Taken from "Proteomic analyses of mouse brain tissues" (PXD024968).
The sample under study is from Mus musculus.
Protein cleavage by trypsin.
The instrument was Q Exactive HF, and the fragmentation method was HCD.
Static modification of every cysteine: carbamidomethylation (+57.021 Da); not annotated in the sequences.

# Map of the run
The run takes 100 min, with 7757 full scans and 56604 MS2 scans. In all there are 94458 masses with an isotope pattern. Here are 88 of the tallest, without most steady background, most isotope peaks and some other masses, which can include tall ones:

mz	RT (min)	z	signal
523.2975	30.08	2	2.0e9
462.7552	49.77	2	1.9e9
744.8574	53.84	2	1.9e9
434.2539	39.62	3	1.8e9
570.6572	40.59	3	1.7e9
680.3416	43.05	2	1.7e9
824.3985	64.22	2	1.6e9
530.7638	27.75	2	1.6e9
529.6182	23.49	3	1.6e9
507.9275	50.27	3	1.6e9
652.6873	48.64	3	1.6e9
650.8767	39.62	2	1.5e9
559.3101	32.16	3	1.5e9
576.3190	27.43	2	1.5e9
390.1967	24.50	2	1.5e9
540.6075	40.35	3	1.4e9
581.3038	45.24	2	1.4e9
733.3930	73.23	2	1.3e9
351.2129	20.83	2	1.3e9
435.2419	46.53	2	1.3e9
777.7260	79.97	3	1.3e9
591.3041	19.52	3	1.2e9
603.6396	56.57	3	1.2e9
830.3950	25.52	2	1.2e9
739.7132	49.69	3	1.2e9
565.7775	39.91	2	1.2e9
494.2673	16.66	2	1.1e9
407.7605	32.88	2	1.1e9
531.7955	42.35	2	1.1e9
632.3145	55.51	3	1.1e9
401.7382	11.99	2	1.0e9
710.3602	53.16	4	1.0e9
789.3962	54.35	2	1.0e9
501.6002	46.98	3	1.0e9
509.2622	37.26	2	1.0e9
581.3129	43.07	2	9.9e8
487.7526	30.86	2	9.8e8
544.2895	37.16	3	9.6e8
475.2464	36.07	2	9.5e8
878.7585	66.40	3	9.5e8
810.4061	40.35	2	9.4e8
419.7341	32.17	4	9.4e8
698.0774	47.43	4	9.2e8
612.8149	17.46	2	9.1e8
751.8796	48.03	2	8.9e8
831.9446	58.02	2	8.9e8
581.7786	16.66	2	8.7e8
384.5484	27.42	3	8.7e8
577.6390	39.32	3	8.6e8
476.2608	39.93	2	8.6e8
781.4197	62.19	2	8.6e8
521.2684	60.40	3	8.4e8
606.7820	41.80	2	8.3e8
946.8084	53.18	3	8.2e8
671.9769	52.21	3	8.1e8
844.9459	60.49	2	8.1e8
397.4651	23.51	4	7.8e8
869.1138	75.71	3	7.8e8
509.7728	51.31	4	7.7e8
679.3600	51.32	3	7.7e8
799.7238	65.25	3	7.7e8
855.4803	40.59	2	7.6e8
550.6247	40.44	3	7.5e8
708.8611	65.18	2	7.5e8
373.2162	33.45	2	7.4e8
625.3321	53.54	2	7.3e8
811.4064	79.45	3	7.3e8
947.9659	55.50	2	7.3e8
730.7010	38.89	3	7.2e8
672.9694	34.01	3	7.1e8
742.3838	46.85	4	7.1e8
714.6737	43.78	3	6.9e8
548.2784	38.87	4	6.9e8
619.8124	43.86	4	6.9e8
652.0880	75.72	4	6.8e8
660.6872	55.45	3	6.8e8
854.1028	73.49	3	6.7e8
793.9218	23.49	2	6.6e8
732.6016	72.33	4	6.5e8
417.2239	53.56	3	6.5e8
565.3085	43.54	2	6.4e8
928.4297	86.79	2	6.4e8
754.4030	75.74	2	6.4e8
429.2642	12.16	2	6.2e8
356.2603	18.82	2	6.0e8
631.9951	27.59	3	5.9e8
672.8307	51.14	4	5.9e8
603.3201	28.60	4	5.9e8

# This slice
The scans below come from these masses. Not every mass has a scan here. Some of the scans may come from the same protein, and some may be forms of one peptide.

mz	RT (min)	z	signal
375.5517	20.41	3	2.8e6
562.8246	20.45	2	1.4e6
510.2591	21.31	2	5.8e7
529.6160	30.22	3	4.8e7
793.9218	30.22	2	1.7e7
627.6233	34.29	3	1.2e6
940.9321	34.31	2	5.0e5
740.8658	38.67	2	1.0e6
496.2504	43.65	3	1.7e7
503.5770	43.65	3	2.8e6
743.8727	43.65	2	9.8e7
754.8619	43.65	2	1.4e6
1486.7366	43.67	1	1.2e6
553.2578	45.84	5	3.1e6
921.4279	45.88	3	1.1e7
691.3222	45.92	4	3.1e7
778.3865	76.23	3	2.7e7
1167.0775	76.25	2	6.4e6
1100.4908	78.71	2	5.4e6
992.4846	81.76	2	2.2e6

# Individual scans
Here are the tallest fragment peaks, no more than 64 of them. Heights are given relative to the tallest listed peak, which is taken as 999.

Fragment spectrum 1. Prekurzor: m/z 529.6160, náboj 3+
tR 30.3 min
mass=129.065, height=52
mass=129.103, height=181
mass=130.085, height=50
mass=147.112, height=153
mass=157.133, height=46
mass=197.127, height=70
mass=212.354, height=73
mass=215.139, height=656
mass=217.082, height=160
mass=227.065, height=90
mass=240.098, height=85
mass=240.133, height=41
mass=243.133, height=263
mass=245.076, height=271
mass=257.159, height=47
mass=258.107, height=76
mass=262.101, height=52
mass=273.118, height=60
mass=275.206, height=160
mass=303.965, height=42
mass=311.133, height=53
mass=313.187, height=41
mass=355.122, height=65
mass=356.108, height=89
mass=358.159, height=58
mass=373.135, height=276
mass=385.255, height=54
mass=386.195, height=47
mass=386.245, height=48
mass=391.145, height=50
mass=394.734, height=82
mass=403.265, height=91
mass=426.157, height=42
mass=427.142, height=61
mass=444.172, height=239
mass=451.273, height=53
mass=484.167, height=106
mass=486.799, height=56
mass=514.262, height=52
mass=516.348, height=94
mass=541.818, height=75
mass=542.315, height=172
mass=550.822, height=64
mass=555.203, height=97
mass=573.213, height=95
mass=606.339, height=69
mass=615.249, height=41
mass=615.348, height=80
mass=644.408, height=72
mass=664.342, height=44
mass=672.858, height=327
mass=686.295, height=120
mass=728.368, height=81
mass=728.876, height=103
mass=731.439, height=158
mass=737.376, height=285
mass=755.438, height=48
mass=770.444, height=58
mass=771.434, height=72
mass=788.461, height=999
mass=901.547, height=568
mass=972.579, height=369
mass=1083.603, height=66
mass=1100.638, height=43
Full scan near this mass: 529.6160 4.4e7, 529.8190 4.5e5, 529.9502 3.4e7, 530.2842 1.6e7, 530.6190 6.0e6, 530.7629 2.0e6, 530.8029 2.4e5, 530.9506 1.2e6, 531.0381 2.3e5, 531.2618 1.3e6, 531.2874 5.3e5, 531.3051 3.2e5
Peptide matches:
1. IEDEQALGSQLQKK - secure, 99%
Peak identities: {"147.112": "y1", "275.206": "y2", "403.265": "y3", "516.348": "y4", "644.408": "y5", "731.439": "y6", "788.461": "y7", "394.734": "y7++", "901.547": "y8", "451.273": "y8++", "972.579": "y9", "486.799": "y9++", "1100.638": "y10", "550.822": "y10++", "615.348": "y11++", "672.858": "y12++", "737.376": "y13++", "243.133": "b2", "358.159": "b3", "686.295": "b6", "129.103": "y1-H2O", "130.085": "y1-NH3", "385.255": "y3-H2O", "770.444": "y7-H2O", "771.434": "y7-NH3", "1083.603": "y10-NH3", "541.818": "y10-H2O++", "542.315": "y10-NH3++", "606.339": "y11-H2O++", "664.342": "y12-NH3++", "728.368": "y13-H2O++", "215.139": "a2", "217.082": "int ED-CO", "227.065": "int ED-H2O", "240.098": "int EQ-H2O", "245.076": "int ED", "257.159": "int QK", "258.107": "int EQ", "273.118": "int GSQ", "313.187": "int QAL", "355.122": "int DEQ-H2O", "373.135": "int DEQ", "444.172": "int DEQA", "728.876": "y13-H2O++ M+1"}

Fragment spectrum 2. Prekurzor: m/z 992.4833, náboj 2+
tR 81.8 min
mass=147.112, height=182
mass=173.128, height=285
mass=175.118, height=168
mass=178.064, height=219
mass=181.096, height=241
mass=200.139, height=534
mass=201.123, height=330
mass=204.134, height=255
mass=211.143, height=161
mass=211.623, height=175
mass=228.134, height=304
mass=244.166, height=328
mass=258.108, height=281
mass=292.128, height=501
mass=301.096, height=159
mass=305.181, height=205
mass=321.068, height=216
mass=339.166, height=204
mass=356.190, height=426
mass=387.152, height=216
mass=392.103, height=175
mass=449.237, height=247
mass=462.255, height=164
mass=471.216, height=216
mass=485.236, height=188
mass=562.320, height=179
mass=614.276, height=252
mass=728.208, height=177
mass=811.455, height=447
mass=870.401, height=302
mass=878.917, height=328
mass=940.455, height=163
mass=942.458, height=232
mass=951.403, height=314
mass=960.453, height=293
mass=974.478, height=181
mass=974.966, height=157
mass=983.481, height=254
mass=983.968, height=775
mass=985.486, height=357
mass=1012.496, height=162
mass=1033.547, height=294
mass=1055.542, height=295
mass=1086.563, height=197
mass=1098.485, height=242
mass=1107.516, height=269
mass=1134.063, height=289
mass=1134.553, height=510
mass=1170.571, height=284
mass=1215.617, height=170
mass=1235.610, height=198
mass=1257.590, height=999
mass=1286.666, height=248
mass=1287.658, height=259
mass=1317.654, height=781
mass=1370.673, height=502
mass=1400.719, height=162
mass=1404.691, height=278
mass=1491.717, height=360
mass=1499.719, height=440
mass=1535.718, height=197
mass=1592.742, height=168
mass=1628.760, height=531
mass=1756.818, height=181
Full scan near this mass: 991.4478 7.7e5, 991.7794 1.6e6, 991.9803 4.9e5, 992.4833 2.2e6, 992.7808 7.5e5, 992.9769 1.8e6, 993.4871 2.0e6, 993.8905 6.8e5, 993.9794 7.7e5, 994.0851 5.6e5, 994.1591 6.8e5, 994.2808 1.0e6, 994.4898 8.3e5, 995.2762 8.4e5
Peptide matches:
1. NLQEEISDLTEQLGSTGK with a sodium ion in place of a proton (+21.982 Da); the site is not settled - probable, 90%
Peak identities: {"147.112": "y1", "204.134": "y2", "305.181": "y3", "449.237": "y5", "562.320": "y6", "1033.547": "y10", "1170.571": "y11", "1257.590": "y12", "1370.673": "y13", "1499.719": "y14", "1628.760": "y15", "1756.818": "y16", "878.917": "y16++", "228.134": "b2", "356.190": "b3", "485.236": "b4", "614.276": "b5", "951.403": "b8", "1535.718": "b13", "1592.742": "b14", "870.401": "y16-NH3++", "339.166": "b3-NH3", "200.139": "a2", "983.481": "precursor-H2O++", "983.968": "precursor-NH3++", "173.128": "int IS-CO", "201.123": "int IS", "258.108": "int QE", "387.152": "int QEE"}

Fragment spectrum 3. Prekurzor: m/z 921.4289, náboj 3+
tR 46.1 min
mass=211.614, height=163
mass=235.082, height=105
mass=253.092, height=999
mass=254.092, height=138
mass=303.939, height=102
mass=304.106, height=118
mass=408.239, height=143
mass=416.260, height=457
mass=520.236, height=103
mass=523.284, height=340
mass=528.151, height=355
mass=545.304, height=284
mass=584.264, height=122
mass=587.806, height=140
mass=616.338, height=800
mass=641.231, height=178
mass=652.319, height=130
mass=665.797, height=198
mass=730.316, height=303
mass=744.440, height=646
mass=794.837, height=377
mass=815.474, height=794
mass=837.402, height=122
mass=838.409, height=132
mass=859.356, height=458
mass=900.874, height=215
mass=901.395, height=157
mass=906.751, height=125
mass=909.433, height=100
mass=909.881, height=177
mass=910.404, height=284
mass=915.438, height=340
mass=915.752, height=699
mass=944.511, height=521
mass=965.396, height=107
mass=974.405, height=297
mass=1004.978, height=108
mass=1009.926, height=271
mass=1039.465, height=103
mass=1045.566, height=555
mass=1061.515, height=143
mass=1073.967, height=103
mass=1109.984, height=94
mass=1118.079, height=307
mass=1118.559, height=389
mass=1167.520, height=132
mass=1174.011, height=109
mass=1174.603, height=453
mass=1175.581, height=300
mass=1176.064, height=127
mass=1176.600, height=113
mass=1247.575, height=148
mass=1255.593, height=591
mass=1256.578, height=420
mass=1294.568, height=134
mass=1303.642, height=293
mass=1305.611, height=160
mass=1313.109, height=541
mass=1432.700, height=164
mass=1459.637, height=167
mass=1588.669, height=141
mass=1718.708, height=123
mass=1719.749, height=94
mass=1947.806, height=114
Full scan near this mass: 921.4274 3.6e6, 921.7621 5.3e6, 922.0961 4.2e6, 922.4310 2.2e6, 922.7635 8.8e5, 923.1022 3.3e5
Peptide matches:
1. HDCDLLREQYEEETEAKAELQR - secure, 99%
Peak identities: {"416.260": "y3", "545.304": "y4", "616.338": "y5", "744.440": "y6", "815.474": "y7", "408.239": "y7++", "944.511": "y8", "1045.566": "y9", "523.284": "y9++", "1174.603": "y10", "587.806": "y10++", "1303.642": "y11", "652.319": "y11++", "1432.700": "y12", "1004.978": "y16++", "1061.515": "y17++", "1118.079": "y18++", "1175.581": "y19++", "1255.593": "y20++", "837.402": "y20+++", "1313.109": "y21++", "253.092": "b2", "528.151": "b4", "641.231": "b5", "910.404": "b7", "1039.465": "b8", "520.236": "b8++", "1167.520": "b9", "584.264": "b9++", "665.797": "b10++", "1459.637": "b11", "730.316": "b11++", "1588.669": "b12", "794.837": "b12++", "859.356": "b13++", "909.881": "b14++", "1947.806": "b15", "974.405": "b15++", "1009.926": "b16++", "1073.967": "b17++", "1174.011": "b19++", "1294.568": "b21++", "235.082": "b2-H2O", "900.874": "b14-H2O++", "965.396": "b15-H2O++", "915.438": "precursor-H2O+++", "915.752": "precursor-NH3+++"}

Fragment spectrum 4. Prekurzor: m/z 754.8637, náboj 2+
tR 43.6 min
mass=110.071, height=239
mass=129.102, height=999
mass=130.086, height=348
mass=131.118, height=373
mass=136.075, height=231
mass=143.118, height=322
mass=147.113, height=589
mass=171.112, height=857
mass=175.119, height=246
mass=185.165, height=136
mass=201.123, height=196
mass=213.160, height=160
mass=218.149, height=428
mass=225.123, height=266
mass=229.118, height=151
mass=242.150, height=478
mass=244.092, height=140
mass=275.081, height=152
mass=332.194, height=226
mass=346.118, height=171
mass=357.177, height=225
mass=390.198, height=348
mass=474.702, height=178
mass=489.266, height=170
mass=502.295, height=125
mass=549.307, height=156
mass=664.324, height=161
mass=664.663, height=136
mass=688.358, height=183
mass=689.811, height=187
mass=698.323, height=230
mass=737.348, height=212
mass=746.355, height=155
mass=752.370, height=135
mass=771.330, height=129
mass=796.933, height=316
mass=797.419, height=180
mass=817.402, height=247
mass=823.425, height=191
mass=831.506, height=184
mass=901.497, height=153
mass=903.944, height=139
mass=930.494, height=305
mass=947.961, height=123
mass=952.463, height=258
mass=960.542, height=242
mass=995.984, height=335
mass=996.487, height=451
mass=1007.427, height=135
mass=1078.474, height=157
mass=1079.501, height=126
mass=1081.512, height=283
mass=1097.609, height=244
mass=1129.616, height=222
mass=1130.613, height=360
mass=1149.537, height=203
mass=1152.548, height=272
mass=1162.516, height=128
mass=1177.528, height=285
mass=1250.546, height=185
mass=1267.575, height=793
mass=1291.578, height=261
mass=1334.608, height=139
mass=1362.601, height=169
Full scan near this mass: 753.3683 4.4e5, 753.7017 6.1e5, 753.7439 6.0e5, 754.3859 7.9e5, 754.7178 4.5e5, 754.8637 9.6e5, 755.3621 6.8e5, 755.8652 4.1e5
Peptide matches:
1. LQDAEEAVEAVNAK + a sodium ion in place of a proton (+21.982 Da) (site open) - probable, 90%
Peak identities: {"147.113": "y1", "218.149": "y2", "332.194": "y3", "502.295": "y5", "823.425": "y8", "952.463": "y9", "1081.512": "y10", "1152.548": "y11", "1267.575": "y12", "698.323": "y13++", "242.150": "b2", "357.177": "b3", "1007.427": "b9", "1078.474": "b10", "1177.528": "b11", "1291.578": "b12", "1362.601": "b13", "129.102": "y1-H2O", "130.086": "y1-NH3", "201.123": "y2-NH3", "1250.546": "y12-NH3", "689.811": "y13-NH3++", "225.123": "b2-NH3", "1149.537": "a11", "746.355": "precursor-NH3++"}

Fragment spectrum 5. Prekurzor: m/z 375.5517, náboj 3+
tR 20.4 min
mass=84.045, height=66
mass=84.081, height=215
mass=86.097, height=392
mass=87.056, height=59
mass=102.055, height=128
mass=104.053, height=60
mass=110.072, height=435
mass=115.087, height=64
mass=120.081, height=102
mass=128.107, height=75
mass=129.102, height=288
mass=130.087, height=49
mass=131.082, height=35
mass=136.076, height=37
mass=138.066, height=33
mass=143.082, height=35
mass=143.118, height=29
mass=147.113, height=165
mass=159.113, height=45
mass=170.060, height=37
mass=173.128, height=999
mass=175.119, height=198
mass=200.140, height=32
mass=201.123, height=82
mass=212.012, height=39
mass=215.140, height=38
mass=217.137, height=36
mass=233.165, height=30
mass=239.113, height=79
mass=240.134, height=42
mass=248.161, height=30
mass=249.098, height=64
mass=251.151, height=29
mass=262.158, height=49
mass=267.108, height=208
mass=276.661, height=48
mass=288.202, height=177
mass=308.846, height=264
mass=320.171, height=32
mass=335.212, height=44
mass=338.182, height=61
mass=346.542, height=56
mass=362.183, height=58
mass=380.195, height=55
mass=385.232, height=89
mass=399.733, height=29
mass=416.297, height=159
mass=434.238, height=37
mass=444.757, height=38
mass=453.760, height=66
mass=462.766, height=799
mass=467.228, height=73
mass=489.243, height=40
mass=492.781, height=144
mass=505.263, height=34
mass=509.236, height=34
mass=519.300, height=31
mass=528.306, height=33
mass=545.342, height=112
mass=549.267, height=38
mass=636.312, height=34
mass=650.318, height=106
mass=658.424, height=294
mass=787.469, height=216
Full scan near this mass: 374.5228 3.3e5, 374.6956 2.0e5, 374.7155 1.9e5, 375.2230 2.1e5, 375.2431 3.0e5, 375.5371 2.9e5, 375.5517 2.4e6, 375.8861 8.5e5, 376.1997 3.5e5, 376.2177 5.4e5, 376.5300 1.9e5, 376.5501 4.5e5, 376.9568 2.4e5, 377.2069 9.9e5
Peptide matches:
1. SIHELEKIR - secure, 99%
Peak identities: {"175.119": "y1", "288.202": "y2", "416.297": "y3", "545.342": "y4", "658.424": "y5", "787.469": "y6", "462.766": "y7++", "308.846": "y7+++", "346.542": "y8+++", "201.123": "b2", "338.182": "b3", "467.228": "b4", "200.140": "y3-NH3++", "385.232": "y6-H2O++", "453.760": "y7-H2O++", "320.171": "b3-H2O", "173.128": "a2", "239.113": "int HE-CO", "249.098": "int HE-H2O", "251.151": "int IH", "267.108": "int HE", "362.183": "int IHE-H2O", "380.195": "int IHE", "509.236": "int HELE", "84.045": "imm. E-H2O", "84.081": "imm. K-NH3", "86.097": "imm. L/I", "102.055": "imm. E", "110.072": "imm. H"}

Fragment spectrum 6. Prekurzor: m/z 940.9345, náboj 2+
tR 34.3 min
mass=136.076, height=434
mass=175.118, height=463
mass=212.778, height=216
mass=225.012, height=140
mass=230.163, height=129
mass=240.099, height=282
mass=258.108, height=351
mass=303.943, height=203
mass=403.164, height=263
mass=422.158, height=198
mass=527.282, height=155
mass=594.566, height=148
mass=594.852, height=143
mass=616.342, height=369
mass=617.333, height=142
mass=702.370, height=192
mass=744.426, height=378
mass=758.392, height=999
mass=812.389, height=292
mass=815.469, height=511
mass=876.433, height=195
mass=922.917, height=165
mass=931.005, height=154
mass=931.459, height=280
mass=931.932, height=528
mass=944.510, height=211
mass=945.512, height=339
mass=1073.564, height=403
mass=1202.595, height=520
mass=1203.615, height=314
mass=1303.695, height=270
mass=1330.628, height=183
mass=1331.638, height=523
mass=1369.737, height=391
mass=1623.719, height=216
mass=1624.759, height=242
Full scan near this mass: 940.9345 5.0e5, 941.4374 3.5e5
Relative to scan 3, this peptide measures about 881.41 Da lighter. The peaks in common include that scan's y5, y6, y7 and y8.
Peptide matches:
1. EQYEEET[Formyl]EAKAELQR - probable, 90%
Peak identities: {"175.118": "y1", "616.342": "y5", "744.426": "y6", "815.469": "y7", "944.510": "y8", "1073.564": "y9", "1202.595": "y10", "1331.638": "y11", "258.108": "b2", "240.099": "b2-H2O", "403.164": "b3-H2O", "931.932": "precursor-H2O++", "136.076": "imm. Y"}

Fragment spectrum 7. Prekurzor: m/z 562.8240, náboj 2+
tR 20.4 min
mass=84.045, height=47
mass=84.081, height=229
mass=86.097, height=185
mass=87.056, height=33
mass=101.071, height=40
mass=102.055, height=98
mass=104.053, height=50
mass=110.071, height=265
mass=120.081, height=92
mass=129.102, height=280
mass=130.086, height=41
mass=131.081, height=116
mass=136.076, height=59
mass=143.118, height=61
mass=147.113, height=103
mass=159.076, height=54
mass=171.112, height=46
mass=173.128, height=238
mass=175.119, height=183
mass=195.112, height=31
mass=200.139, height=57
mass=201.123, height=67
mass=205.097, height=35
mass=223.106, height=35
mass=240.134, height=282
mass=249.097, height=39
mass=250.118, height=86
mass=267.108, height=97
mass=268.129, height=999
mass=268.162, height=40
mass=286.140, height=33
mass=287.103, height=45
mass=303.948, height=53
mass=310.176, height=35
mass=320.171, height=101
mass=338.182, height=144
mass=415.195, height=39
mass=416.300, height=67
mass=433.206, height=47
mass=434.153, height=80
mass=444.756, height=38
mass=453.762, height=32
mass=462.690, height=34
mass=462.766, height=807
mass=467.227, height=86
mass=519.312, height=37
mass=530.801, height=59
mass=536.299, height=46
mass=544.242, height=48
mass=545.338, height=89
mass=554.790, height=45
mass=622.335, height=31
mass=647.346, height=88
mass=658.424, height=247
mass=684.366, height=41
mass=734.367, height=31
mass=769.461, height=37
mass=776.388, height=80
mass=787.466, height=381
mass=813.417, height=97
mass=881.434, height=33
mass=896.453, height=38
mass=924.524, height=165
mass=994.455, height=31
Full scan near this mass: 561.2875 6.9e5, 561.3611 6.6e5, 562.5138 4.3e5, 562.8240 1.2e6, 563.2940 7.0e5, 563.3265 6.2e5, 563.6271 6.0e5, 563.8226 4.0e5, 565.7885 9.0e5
Same neutral mass as scan 5, in a different charge state and at about the same time. Shared peaks include that scan's b3, b4, y1, y3, y4, y5, y6 and y7++.
Peptide matches:
1. SIHELEKIR - secure, 99%
Peak identities: {"175.119": "y1", "416.300": "y3", "545.338": "y4", "658.424": "y5", "787.466": "y6", "924.524": "y7", "462.766": "y7++", "519.312": "y8++", "201.123": "b2", "338.182": "b3", "467.227": "b4", "769.461": "y6-H2O", "453.762": "y7-H2O++", "320.171": "b3-H2O", "173.128": "a2", "249.097": "int HE-H2O", "267.108": "int HE", "84.045": "imm. E-H2O", "84.081": "imm. K-NH3", "86.097": "imm. L/I", "102.055": "imm. E", "110.071": "imm. H"}

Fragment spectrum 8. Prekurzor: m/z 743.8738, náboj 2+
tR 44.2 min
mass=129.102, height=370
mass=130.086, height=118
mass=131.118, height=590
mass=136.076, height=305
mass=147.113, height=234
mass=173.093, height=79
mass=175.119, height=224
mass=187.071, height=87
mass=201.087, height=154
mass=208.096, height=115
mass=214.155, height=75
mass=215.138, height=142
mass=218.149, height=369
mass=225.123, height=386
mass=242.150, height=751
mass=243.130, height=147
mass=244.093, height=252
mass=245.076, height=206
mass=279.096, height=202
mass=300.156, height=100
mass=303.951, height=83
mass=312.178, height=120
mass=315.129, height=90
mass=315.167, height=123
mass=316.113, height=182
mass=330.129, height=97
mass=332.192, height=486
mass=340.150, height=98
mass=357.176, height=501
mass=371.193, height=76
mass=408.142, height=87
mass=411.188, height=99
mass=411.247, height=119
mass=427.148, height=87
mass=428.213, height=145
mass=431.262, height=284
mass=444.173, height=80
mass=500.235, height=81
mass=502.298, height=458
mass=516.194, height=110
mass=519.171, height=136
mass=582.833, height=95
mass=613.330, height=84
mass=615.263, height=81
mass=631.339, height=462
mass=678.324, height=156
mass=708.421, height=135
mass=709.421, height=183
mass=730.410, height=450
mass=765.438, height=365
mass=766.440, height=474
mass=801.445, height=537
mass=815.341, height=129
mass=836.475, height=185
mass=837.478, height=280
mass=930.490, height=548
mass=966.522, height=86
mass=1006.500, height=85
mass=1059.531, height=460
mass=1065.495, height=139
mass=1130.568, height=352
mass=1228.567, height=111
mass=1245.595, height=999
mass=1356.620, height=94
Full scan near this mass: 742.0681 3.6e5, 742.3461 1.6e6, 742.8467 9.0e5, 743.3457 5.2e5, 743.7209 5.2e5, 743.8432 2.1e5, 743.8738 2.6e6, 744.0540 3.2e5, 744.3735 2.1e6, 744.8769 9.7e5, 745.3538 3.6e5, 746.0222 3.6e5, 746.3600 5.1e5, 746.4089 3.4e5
Compared with scan 4, the neutral mass is about 21.98 Da lighter. Recurring here: that scan's b2, b3, y1, y2, y3 and y5. Shifted by that mass: that scan's y8 to 801.445, y9 to 930.490, y10 to 1059.531, y11 to 1130.568, y12 to 1245.595.
Peptide matches:
1. LQDAEEAVEAVNAK - secure, 99%
Peak identities: {"147.113": "y1", "218.149": "y2", "332.192": "y3", "431.262": "y4", "502.298": "y5", "631.339": "y6", "730.410": "y7", "801.445": "y8", "930.490": "y9", "1059.531": "y10", "1130.568": "y11", "1245.595": "y12", "242.150": "b2", "357.176": "b3", "428.213": "b4", "129.102": "y1-H2O", "130.086": "y1-NH3", "315.167": "y3-NH3", "613.330": "y6-H2O", "1228.567": "y12-NH3", "1356.620": "y13-NH3", "678.324": "y13-H2O++", "225.123": "b2-NH3", "340.150": "b3-NH3", "411.188": "b4-NH3", "214.155": "a2", "173.093": "int AE-CO", "187.071": "int DA", "201.087": "int AE", "244.093": "int QD", "300.156": "int EAV", "315.129": "int QDA", "316.113": "int DAE", "330.129": "int AEE", "371.193": "int AVEA", "444.173": "int QDAE"}

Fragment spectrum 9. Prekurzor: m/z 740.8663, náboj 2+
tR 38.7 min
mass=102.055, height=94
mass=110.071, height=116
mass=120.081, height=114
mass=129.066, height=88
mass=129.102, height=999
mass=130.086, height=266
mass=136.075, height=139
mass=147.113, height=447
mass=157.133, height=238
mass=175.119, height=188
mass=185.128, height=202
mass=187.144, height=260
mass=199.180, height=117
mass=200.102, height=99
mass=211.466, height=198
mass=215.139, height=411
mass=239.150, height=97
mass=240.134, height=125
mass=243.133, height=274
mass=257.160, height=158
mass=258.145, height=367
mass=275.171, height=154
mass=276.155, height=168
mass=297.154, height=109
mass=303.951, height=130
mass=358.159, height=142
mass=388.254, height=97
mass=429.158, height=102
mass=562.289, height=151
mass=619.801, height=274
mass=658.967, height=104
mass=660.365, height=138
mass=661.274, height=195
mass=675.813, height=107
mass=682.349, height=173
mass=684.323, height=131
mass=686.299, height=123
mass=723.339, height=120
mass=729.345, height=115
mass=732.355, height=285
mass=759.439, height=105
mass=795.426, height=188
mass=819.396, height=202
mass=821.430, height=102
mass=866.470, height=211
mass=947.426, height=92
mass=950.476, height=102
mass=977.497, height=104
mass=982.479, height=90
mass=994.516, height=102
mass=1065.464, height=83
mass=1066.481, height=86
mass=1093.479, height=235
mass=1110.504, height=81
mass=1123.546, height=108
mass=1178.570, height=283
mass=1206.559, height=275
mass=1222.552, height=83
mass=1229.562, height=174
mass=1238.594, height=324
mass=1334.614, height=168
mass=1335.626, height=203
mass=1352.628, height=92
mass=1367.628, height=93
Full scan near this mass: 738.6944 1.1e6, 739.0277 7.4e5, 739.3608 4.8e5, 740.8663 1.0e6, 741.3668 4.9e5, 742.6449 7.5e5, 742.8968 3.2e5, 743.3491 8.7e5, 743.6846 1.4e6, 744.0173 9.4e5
Peptide matches: unidentified

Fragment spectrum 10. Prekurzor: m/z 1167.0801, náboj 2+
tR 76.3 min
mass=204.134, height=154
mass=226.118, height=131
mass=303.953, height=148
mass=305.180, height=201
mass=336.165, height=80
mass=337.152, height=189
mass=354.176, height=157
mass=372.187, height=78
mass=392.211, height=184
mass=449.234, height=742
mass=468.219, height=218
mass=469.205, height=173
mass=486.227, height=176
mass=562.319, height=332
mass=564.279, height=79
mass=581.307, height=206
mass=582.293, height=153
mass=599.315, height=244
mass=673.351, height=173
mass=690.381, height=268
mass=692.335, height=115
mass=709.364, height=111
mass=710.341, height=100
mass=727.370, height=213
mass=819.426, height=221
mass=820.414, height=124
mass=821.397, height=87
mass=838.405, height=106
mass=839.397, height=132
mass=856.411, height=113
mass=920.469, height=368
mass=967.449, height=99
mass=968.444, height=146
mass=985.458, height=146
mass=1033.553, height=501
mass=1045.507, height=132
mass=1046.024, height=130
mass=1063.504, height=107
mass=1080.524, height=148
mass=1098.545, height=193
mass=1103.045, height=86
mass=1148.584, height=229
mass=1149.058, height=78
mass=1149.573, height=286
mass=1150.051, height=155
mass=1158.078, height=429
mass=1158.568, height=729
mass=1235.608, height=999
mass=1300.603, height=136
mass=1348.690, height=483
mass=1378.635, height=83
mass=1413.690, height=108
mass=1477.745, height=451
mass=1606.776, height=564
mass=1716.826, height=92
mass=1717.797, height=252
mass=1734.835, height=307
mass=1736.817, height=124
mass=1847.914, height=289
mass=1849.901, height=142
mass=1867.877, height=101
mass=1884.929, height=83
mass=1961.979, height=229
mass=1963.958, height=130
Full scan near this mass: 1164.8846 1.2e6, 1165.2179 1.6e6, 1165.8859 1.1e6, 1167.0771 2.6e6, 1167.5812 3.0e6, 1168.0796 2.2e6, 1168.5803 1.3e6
Relative to scan 2, this peptide measures about 349.19 Da heavier. Recurring here: that scan's y2, y3, y5, y6 and y10. Moved by the same mass: scan 2's b8 to 1300.603 (b11 here), b13 to 1884.929 (b16 here), y12 to 1606.776 (y15 here).
Peptide matches:
1. ENKNLQEEISDLTEQLGSTGK - secure, 99%
Peak identities: {"204.134": "y2", "305.180": "y3", "392.211": "y4", "449.234": "y5", "562.319": "y6", "690.381": "y7", "819.426": "y8", "920.469": "y9", "1033.553": "y10", "1148.584": "y11", "1235.608": "y12", "1348.690": "y13", "1477.745": "y14", "1606.776": "y15", "1734.835": "y16", "1847.914": "y17", "1961.979": "y18", "372.187": "b3", "486.227": "b4", "599.315": "b5", "727.370": "b6", "856.411": "b7", "985.458": "b8", "1098.545": "b9", "1300.603": "b11", "1413.690": "b12", "1884.929": "b16", "673.351": "y7-NH3", "1716.826": "y16-H2O", "1717.797": "y16-NH3", "354.176": "b3-H2O", "468.219": "b4-H2O", "469.205": "b4-NH3", "581.307": "b5-H2O", "582.293": "b5-NH3", "709.364": "b6-H2O", "710.341": "b6-NH3", "838.405": "b7-H2O", "839.397": "b7-NH3", "967.449": "b8-H2O", "968.444": "b8-NH3", "1080.524": "b9-H2O", "1867.877": "b16-NH3", "1158.078": "precursor-H2O++", "1158.568": "precursor-NH3++"}

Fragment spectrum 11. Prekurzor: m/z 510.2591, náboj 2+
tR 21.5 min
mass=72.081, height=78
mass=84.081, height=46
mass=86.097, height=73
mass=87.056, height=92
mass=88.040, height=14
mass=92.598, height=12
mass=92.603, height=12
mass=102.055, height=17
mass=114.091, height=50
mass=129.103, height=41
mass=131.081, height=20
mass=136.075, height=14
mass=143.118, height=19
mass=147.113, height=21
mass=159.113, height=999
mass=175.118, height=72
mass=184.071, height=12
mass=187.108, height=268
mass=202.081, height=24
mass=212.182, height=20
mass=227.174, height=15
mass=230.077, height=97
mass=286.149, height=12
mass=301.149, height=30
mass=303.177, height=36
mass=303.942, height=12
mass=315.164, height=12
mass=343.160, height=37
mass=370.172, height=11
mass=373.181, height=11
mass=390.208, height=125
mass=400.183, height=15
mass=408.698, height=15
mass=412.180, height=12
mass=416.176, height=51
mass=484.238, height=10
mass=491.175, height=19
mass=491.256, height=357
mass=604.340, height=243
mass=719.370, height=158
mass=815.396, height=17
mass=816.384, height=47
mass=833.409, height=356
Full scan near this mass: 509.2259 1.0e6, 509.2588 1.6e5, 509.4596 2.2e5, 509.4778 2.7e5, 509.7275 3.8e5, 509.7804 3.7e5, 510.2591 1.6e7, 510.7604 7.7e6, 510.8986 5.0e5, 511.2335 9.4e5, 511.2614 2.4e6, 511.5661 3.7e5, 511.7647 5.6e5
Peptide matches:
1. SVNDLTSQR - secure, 99%
Peak identities: {"175.118": "y1", "303.177": "y2", "390.208": "y3", "491.256": "y4", "604.340": "y5", "719.370": "y6", "833.409": "y7", "187.108": "b2", "301.149": "b3", "416.176": "b4", "286.149": "y2-NH3", "373.181": "y3-NH3", "815.396": "y7-H2O", "816.384": "y7-NH3", "408.698": "y7-NH3++", "159.113": "a2", "202.081": "int ND-CO", "230.077": "int ND", "343.160": "int NDL", "72.081": "imm. V", "86.097": "imm. L/I", "87.056": "imm. N", "88.040": "imm. D"}

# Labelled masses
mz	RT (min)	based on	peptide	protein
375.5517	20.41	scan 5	SIHELEKIR	Myh7
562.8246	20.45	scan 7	SIHELEKIR	Myh7
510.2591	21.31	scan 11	SVNDLTSQR	Myh7
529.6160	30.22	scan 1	IEDEQALGSQLQKK	Myh7
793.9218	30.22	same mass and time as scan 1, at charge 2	IEDEQALGSQLQKK	Myh7
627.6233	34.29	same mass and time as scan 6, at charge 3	EQYEEET[Formyl]EAKAELQR	Myh7
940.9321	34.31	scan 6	EQYEEET[Formyl]EAKAELQR	Myh7
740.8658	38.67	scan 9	not assigned	-
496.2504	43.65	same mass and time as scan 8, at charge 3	LQDAEEAVEAVNAK	Myh7 (or a close relative)
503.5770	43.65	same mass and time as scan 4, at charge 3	LQDAEEAVEAVNAK with a sodium ion in place of a proton (+21.982 Da); the site is not settled	Myh7 (or a close relative)
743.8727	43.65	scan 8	LQDAEEAVEAVNAK	Myh7 (or a close relative)
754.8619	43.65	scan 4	LQDAEEAVEAVNAK with a sodium ion in place of a proton (+21.982 Da) (unlocalised)	Myh7 (or a close relative)
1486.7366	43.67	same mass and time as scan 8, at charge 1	LQDAEEAVEAVNAK	Myh7 (or a close relative)
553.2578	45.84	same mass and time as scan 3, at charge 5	HDCDLLREQYEEETEAKAELQR	Myh7
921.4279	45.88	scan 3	HDCDLLREQYEEETEAKAELQR	Myh7
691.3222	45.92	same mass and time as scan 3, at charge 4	HDCDLLREQYEEETEAKAELQR	Myh7
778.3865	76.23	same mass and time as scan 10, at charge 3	ENKNLQEEISDLTEQLGSTGK	Myh7
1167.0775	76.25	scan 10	ENKNLQEEISDLTEQLGSTGK	Myh7
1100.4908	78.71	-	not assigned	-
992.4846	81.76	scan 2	NLQEEISDLTEQLGSTGK and a sodium ion in place of a proton (+21.982 Da), position not fixed by the fragments	Myh7

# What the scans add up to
- Scans 1, 2, 3, 4, 5, 6, 7, 8, 10 and 11: 8 peptides of Myosin-7 (Myh7, Q91Z83). These scans cover residues 1094-1107, 1269-1277, 1338-1359, 1397-1410 and 1501-1530 of its 1935 residues. 1 of the peptides could also come from a close relative.